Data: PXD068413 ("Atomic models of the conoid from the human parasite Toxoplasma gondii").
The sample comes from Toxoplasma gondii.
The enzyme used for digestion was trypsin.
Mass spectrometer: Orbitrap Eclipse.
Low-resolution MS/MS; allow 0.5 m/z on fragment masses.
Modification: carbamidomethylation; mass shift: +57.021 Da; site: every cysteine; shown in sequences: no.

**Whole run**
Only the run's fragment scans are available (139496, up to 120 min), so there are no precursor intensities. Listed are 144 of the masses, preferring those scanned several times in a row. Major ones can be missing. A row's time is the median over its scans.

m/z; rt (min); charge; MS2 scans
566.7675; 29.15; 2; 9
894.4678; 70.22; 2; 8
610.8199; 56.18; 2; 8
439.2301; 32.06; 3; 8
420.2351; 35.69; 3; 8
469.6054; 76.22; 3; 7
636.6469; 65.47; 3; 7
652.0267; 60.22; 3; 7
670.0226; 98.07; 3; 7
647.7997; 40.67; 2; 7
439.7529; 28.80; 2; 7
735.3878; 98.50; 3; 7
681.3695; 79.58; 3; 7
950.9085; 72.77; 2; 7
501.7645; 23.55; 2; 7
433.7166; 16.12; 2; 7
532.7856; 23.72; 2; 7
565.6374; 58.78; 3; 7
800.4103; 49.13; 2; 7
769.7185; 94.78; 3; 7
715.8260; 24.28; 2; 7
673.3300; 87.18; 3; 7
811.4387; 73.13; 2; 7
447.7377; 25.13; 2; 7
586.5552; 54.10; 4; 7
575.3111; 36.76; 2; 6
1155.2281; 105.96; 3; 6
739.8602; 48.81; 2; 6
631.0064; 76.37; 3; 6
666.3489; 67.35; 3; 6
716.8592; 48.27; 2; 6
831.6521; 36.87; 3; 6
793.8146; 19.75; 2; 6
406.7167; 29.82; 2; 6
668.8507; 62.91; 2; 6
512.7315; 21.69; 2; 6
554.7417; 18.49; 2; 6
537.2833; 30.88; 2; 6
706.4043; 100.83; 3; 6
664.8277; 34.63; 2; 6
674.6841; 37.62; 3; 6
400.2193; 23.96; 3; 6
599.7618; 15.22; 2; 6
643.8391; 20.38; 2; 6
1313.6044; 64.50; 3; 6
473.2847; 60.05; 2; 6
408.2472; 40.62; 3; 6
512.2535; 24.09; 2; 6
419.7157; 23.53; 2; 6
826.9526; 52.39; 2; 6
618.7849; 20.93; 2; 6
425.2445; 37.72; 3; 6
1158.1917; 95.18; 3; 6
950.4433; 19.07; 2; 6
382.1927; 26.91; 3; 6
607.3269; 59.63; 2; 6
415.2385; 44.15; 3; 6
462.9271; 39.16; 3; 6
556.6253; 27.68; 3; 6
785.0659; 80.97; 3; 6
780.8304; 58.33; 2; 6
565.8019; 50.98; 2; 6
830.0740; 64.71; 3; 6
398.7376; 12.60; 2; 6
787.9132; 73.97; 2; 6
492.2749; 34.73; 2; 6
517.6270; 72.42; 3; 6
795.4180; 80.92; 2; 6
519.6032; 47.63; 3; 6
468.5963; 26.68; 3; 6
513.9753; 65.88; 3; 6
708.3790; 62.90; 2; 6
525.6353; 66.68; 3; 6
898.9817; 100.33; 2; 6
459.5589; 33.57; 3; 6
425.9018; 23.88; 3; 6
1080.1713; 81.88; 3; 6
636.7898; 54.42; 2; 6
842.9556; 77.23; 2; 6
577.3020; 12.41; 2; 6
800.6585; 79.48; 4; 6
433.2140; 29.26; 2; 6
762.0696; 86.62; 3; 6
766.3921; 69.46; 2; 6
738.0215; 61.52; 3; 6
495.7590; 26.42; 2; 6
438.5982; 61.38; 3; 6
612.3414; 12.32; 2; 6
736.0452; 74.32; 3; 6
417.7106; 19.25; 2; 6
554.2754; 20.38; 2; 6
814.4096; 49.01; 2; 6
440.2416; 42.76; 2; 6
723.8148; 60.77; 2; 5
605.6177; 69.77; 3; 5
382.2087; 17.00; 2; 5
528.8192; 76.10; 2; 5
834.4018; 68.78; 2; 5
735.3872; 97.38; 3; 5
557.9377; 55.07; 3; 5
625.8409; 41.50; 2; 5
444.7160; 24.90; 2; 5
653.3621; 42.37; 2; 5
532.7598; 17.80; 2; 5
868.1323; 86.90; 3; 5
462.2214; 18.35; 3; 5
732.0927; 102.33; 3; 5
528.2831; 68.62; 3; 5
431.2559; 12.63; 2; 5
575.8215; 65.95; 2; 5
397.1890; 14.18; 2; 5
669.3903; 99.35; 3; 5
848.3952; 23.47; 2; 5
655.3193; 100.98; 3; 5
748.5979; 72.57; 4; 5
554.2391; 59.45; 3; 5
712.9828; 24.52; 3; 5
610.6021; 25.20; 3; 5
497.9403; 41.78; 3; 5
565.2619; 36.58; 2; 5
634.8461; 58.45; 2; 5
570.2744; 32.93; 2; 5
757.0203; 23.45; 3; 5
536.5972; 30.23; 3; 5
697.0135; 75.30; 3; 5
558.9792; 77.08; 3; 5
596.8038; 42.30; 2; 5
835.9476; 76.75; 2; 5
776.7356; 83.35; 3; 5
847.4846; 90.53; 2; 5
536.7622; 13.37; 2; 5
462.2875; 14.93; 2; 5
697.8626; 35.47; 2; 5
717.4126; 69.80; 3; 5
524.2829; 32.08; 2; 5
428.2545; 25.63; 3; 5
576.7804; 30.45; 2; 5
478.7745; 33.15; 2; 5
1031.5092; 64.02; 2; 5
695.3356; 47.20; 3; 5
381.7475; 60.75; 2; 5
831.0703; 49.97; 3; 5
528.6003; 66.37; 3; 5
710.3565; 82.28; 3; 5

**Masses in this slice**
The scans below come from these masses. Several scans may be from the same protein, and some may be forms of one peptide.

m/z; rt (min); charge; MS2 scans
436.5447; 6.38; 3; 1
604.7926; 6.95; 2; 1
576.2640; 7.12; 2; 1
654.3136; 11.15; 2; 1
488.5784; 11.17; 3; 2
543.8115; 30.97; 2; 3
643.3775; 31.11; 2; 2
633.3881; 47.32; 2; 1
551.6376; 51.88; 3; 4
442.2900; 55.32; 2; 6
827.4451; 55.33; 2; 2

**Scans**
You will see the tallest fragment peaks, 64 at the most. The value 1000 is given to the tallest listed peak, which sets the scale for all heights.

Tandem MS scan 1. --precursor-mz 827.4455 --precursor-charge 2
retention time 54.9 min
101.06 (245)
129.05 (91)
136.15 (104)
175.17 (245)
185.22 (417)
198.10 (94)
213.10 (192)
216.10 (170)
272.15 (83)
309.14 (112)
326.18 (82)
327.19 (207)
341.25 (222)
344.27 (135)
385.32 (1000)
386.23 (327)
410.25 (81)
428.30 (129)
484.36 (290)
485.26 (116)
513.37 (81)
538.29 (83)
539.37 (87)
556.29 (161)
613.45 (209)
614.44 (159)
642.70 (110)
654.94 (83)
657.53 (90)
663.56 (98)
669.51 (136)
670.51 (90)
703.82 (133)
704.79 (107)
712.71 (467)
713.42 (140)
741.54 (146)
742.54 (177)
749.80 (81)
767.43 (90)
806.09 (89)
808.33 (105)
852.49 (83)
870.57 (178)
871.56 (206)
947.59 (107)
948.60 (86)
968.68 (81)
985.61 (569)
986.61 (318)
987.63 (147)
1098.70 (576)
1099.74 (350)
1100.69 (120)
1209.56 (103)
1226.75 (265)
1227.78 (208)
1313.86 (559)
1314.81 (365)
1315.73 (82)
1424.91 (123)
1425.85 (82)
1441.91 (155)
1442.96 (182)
Peak identities: y1 at 175.17, y3 at 385.32, y4 at 484.36, y5 at 613.45, y6 at 741.54, y7 at 870.57, y8 at 985.61, y9 at 1098.70, y10 at 1226.75, y11 at 1313.86, y11++ at 657.53, y12 at 1441.91, b2 at 213.10, b3 at 341.25, b4 at 428.30, b5 at 556.29, b6 at 669.51, y7-H2O at 852.49, b4-H2O at 410.25, b5-H2O at 538.29, b5-NH3 at 539.37, b7-NH3 at 767.43, a2 at 185.22, y3 isotope at 386.23, y4 isotope at 485.26, y8 isotope at 986.61, y9 isotope at 1099.74, y10 isotope at 1227.78, y11 isotope at 1314.81
Ranked matches:
* LVQSQLN[+0.9840]EQEVPLR, high
* LVQSQLNEQ[+0.9840]EVPLR, very low
Source protein: Uncharacterized protein (TGRH88_011720, A0A7J6KBA1)

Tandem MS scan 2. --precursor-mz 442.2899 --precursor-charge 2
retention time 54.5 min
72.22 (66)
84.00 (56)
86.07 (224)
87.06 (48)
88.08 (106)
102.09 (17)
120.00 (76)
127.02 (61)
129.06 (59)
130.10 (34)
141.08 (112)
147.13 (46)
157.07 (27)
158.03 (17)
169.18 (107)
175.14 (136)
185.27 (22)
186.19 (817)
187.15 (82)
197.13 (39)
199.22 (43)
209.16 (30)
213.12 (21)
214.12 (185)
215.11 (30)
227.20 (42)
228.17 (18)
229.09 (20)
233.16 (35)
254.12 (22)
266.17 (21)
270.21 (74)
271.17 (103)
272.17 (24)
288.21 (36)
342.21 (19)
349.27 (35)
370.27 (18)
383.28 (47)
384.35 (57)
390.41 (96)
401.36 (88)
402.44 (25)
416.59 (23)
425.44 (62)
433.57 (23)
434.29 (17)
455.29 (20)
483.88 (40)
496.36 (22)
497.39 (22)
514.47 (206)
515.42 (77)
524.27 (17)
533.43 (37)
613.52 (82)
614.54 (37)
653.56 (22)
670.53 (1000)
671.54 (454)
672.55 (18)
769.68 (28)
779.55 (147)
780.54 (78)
Peak identities: y1 at 175.14, y2 at 288.21, y3 at 401.36, y4 at 514.47, y5 at 613.52, y6 at 670.53, y7 at 769.68, b2 at 214.12, b3 at 271.17, b4 at 370.27, y2-H2O at 270.21, y3-NH3 at 384.35, y4-NH3 at 497.39, y6-NH3 at 653.56, b2-NH3 at 197.13, b3-NH3 at 254.12, a2 at 186.19, V immonium at 72.22, L/I immonium at 86.07, y3 isotope at 402.44, y4 isotope at 515.42, y5 isotope at 614.54, y6 isotope at 671.54
Ranked matches:
* NVGVILLR, very high
Source protein: Uncharacterized protein (TGRH88_011720, A0A7J6KBA1)

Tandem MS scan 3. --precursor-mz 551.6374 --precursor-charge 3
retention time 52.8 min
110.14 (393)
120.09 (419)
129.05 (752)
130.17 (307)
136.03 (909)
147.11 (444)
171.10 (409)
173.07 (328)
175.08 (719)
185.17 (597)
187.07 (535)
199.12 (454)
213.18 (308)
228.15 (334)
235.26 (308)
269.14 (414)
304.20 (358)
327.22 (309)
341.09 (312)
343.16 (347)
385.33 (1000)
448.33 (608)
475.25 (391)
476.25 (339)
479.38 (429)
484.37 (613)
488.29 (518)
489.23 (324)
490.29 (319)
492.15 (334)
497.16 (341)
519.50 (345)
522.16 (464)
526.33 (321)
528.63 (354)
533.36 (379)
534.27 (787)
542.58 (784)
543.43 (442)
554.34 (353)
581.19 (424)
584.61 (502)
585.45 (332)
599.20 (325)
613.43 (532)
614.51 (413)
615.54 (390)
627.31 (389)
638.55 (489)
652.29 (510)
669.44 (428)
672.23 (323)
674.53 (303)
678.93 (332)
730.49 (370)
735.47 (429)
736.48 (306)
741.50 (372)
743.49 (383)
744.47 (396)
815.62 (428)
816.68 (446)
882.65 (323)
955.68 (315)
Relative to scan 1, the neutral mass is about 0.99 Da lighter. Recurring here: scan 1's b2, b6, y1, y3, y4, y5 and y6.
Peak identities: y1 at 175.08, y3 at 385.33, y4 at 484.37, y5 at 613.43, y6 at 741.50, b2 at 213.18, b6 at 669.44, a2 at 185.17
Ranked matches:
* LVQSQLNEQEVPLR, very high
Source protein: Uncharacterized protein (TGRH88_011720, A0A7J6KBA1)

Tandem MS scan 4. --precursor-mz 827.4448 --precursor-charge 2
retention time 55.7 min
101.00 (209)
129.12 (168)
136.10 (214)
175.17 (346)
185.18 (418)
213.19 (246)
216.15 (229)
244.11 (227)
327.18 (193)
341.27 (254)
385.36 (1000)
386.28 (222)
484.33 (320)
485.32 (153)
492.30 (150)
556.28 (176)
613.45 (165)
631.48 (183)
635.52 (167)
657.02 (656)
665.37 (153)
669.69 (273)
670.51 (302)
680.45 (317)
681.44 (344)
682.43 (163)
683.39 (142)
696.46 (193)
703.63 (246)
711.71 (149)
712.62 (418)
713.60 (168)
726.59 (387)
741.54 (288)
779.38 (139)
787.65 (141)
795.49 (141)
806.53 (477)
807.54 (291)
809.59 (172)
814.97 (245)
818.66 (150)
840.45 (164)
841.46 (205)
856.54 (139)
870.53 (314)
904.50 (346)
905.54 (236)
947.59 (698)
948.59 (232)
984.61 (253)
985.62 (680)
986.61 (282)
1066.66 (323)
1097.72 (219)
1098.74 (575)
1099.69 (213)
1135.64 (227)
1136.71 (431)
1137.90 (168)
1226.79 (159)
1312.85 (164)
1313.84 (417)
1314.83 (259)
The same precursor as scan 1. Recurring here: that scan's y4, y5, y6, y7, y8, y9, y10 and y11.
Peak identities: y1 at 175.17, y3 at 385.36, y4 at 484.33, y5 at 613.45, y6 at 741.54, y7 at 870.53, y8 at 985.62, y9 at 1098.74, y10 at 1226.79, y11 at 1313.84, b2 at 213.19, b3 at 341.27, b5 at 556.28, a2 at 185.18, precursor-H2O++ at 818.66, y3 isotope at 386.28, y8 isotope at 986.61, y9 isotope at 1099.69, y11 isotope at 1314.83
Ranked matches:
* LVQSQLN[+0.9840]EQEVPLR, high
Source protein: Uncharacterized protein (TGRH88_011720, A0A7J6KBA1)

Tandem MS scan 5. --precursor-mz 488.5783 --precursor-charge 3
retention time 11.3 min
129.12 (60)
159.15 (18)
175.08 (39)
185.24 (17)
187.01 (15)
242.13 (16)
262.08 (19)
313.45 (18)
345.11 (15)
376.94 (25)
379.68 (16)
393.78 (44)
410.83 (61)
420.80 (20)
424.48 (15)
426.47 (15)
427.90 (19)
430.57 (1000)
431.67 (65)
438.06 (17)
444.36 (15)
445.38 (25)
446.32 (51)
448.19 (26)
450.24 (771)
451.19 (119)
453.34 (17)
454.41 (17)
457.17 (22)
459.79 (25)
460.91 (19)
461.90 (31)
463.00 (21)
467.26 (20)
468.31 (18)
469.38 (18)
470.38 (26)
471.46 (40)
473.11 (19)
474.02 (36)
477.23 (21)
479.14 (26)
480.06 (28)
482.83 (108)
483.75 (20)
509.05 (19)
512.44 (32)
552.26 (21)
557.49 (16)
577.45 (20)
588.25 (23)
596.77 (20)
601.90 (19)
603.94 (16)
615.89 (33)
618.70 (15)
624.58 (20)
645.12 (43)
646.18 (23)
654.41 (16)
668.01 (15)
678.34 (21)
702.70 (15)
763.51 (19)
Peak identities: none made
Ranked matches: none found

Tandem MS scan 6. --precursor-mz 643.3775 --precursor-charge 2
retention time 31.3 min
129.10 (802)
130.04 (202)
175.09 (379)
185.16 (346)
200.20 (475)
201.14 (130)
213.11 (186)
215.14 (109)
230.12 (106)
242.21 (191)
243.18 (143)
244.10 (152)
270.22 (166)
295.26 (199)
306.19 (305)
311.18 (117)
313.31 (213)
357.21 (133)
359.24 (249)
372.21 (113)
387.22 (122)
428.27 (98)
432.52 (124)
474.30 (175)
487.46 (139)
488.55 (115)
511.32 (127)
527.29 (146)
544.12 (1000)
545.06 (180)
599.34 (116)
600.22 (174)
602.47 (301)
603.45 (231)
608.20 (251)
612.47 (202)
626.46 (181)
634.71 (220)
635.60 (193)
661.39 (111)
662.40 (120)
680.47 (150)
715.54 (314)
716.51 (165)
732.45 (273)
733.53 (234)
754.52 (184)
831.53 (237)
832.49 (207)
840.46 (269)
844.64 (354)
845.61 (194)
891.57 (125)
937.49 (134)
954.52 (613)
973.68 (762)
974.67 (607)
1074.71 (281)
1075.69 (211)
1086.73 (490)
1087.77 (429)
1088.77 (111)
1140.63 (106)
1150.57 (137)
Peak identities: y1 at 175.09, y3 at 359.24, y4 at 474.30, y5 at 602.47, y6 at 715.54, y7 at 844.64, y8 at 973.68, y8++ at 487.46, y9 at 1086.73, y9++ at 544.12, y10++ at 608.20, b2 at 200.20, b3 at 313.31, y2-H2O at 270.22, b3-H2O at 295.26, precursor-H2O++ at 634.71, y6 isotope at 716.51, y7 isotope at 845.61, y9 isotope at 1087.77
Ranked matches:
* AKIEELKDALR, very high
Source protein: Uncharacterized protein (TGRH88_011720, A0A7J6KBA1)

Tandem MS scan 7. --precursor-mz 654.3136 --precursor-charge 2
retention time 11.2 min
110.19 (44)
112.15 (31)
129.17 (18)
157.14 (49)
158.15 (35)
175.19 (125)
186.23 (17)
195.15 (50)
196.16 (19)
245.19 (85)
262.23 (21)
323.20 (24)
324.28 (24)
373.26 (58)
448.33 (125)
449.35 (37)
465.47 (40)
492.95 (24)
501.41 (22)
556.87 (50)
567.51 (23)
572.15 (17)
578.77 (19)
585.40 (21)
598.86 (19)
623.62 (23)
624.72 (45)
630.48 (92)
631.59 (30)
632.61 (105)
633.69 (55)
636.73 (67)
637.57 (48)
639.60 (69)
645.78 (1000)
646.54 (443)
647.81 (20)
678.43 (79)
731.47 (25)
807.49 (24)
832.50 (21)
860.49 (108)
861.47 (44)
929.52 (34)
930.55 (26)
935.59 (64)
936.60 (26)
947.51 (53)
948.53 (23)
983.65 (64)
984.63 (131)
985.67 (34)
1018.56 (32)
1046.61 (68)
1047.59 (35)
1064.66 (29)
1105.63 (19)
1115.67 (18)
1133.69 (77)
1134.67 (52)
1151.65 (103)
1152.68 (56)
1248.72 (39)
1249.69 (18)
Peak identities: y1 at 175.19, y2 at 262.23, y4 at 448.33, y6 at 678.43, y7 at 807.49, y8 at 935.59, y9 at 1064.66, y10 at 1151.65, b3 at 373.26, b4 at 501.41, b5 at 630.48, b6 at 731.47, b7 at 860.49, b8 at 947.51, y1-H2O at 157.14, y2-NH3 at 245.19, b8-H2O at 929.52, b10-H2O at 1115.67, a1 at 129.17, a7 at 832.50, a9 at 1018.56, precursor-H2O++ at 645.78, y4 isotope at 449.35, b5 isotope at 631.59, b7 isotope at 861.47, y8 isotope at 936.60, b8 isotope at 948.53, y10 isotope at 1152.68
Ranked matches:
* RSEQETESVSR, very high
Source protein: Uncharacterized protein (TGRH88_011720, A0A7J6KBA1)

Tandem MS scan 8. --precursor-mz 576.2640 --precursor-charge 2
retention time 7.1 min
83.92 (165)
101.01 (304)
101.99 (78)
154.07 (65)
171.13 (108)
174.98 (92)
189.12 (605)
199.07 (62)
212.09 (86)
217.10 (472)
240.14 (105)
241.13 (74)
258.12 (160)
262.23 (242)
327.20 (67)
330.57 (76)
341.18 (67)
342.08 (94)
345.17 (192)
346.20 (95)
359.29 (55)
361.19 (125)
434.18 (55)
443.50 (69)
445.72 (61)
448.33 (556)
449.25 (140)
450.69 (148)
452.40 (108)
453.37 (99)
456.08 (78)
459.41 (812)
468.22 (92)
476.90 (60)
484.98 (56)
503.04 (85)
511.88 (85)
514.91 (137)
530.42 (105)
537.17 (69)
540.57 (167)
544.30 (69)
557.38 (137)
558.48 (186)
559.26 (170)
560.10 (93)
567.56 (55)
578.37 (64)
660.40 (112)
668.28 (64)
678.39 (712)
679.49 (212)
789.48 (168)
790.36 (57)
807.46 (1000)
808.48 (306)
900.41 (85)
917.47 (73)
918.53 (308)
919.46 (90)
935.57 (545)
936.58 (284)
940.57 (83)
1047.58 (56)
Against scan 7, the neutral mass is about 156.10 Da lighter. Recurring here: scan 7's y2, y4, y6, y7 and y8. Moved by the same mass: that scan's b3 to 217.10 (b2 here), b4 to 345.17 (b3 here).
Peak identities: y2 at 262.23, y3 at 361.19, y4 at 448.33, y6 at 678.39, y7 at 807.46, y8 at 935.57, y8++ at 468.22, b2 at 217.10, b3 at 345.17, y6-H2O at 660.40, y7-H2O at 789.48, y8-H2O at 917.47, y8-H2O++ at 459.41, y9-NH3 at 1047.58, b2-H2O at 199.07, b3-H2O at 327.20, b4-H2O at 456.08, a2 at 189.12, y4 isotope at 449.25, y6 isotope at 679.49, y7 isotope at 808.48, y8 isotope at 936.58
Ranked matches:
* SEQETESVSR, very high
Source protein: Uncharacterized protein (TGRH88_011720, A0A7J6KBA1)

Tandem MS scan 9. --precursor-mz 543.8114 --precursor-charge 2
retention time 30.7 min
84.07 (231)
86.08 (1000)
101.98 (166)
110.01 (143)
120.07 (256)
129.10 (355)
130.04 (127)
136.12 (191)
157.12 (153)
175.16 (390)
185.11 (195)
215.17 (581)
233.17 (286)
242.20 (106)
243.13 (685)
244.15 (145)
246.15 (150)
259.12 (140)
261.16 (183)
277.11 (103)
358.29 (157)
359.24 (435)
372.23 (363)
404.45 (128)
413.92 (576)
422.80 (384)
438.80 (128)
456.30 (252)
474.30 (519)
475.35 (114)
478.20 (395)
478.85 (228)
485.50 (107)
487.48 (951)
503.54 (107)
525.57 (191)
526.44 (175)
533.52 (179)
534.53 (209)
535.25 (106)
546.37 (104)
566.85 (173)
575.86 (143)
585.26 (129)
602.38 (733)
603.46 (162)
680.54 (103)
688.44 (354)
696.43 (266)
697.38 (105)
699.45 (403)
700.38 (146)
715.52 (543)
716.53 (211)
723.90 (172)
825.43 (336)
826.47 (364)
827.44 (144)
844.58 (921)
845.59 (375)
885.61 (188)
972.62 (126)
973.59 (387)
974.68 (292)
Relative to scan 6, the neutral mass is about 199.13 Da lighter. Shared peaks include scan 6's y1, y3, y4, y5, y6, y7, y8 and y8++.
Peak identities: y1 at 175.16, y3 at 359.24, y4 at 474.30, y5 at 602.38, y6 at 715.52, y6++ at 358.29, y7 at 844.58, y7++ at 422.80, y8 at 973.59, y8++ at 487.48, b2 at 243.13, b3 at 372.23, y1-H2O at 157.12, y4-H2O at 456.30, a2 at 215.17, y4 isotope at 475.35, y5 isotope at 603.46, y6 isotope at 716.53, y7 isotope at 845.59, y8 isotope at 974.68
Ranked matches:
* IEELKDALR, very high
Source protein: Uncharacterized protein (TGRH88_011720, A0A7J6KBA1)

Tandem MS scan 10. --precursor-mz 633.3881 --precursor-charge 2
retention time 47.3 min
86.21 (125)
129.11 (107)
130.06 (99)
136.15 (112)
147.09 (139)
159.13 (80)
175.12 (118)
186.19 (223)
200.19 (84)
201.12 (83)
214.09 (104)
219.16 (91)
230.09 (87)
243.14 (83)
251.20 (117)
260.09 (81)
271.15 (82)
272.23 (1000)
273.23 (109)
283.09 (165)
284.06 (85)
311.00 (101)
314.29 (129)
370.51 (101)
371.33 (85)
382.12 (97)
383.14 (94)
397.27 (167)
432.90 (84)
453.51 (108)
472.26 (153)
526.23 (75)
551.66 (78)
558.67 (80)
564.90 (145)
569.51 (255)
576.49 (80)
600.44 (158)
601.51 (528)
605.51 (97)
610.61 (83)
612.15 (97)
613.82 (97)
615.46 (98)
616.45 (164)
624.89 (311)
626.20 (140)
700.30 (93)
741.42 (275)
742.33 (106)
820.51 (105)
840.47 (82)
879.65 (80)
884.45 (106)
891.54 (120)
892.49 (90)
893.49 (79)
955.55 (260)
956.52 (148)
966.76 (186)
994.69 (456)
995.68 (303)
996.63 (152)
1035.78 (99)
Against scan 2, the neutral mass is about 382.20 Da heavier. Shared peaks include that scan's b2, b3 and y1. Moved by the same mass: scan 2's y5 to 995.68 (y8 here).
Peak identities: y1 at 175.12, y2 at 272.23, y8 at 995.68, y10++ at 576.49, b2 at 214.09, b3 at 271.15, b9 at 994.69, a2 at 186.19, a3 at 243.14, L/I immonium at 86.21, y8 isotope at 996.63
Ranked matches:
* NVGVILLREPR, very high
Source protein: Uncharacterized protein (TGRH88_011720, A0A7J6KBA1)

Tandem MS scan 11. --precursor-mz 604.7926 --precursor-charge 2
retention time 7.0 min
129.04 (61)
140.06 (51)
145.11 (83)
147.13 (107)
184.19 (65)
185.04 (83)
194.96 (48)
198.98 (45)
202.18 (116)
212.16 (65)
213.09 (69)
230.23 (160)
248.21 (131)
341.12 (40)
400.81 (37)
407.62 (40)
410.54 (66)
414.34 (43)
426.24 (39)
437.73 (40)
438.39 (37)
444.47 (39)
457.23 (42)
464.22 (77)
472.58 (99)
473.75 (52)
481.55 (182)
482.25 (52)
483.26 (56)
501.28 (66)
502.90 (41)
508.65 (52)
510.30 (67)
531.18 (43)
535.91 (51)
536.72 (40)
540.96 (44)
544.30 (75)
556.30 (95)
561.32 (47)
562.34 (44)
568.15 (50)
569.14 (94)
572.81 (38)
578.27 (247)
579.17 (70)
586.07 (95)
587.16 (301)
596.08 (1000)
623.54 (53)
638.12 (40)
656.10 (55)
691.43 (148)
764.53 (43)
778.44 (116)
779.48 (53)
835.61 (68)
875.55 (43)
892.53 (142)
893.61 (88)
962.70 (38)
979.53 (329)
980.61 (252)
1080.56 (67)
Peak identities: y1 at 147.13, y2 at 248.21, y4 at 464.22, y5 at 578.27, y6 at 691.43, y7 at 778.44, y8 at 835.61, y9 at 892.53, y10 at 979.53, y11 at 1080.56, y11++ at 540.96, y5-NH3 at 561.32, y9-NH3 at 875.55, b2-H2O at 212.16, b2-NH3 at 213.09, b5-NH3 at 414.34, b6-NH3 at 501.28, a2 at 202.18, b2 or y2-H2O at 230.23, precursor-H2O++ at 596.08, y5 isotope at 579.17, y7 isotope at 779.48, y9 isotope at 893.61, y10 isotope at 980.61
Ranked matches:
* QTSGGSLNSETK, very high
Source protein: Uncharacterized protein (TGRH88_011720, A0A7J6KBA1)

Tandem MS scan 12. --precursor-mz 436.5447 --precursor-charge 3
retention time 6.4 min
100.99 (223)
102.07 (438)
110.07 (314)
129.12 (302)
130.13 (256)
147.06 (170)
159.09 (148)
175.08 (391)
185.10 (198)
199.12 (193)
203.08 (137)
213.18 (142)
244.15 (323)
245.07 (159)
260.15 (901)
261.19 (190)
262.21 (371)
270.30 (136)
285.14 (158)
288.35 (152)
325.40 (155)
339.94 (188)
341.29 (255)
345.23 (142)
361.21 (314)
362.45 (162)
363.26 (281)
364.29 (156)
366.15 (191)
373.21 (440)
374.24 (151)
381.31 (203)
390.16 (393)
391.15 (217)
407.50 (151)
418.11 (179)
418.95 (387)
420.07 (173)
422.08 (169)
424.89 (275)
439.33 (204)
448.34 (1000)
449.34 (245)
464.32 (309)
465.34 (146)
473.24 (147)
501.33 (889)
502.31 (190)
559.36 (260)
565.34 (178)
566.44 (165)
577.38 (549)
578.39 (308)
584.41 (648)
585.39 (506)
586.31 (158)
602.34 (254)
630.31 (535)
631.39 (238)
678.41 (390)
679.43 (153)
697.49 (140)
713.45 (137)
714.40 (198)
The same neutral mass as scan 7, at another charge, but 5 min earlier. Recurring here: that scan's b3, b4, b5, y1, y2, y4 and y6.
Peak identities: y1 at 175.08, y2 at 262.21, y3 at 361.21, y4 at 448.34, y5 at 577.38, y6 at 678.41, y6++ at 339.94, b2 at 244.15, b3 at 373.21, b4 at 501.33, b5 at 630.31, b6++ at 366.15, a1 at 129.12, a3 at 345.23, b3 isotope at 374.24, y4 isotope at 449.34, b4 isotope at 502.31, b5 isotope at 631.39, y6 isotope at 679.43
Ranked matches:
* RSEQETESVSR, very high
Source protein: Uncharacterized protein (TGRH88_011720, A0A7J6KBA1)

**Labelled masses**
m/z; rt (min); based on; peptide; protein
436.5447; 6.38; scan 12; RSEQETESVSR; Uncharacterized protein (A0A7J6KBA1)
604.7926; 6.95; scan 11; QTSGGSLNSETK; Uncharacterized protein (A0A7J6KBA1)
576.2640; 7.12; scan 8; SEQETESVSR; Uncharacterized protein (A0A7J6KBA1)
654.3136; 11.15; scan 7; RSEQETESVSR; Uncharacterized protein (A0A7J6KBA1)
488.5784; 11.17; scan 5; not assigned; -
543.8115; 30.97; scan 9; IEELKDALR; Uncharacterized protein (A0A7J6KBA1)
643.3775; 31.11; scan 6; AKIEELKDALR; Uncharacterized protein (A0A7J6KBA1)
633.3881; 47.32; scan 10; NVGVILLREPR; Uncharacterized protein (A0A7J6KBA1)
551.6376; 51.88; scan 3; LVQSQLNEQEVPLR; Uncharacterized protein (A0A7J6KBA1)
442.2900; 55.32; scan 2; NVGVILLR; Uncharacterized protein (A0A7J6KBA1)
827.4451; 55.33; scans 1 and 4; LVQSQLN[+0.9840]EQEVPLR; Uncharacterized protein (A0A7J6KBA1)

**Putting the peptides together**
- Scans 1, 2, 3, 4, 6, 7, 8, 9, 10, 11 and 12: 8 peptides of Uncharacterized protein (TGRH88_011720, A0A7J6KBA1). These scans cover residues 473-483, 486-496, 530-555 and 573-583 of its 728 residues.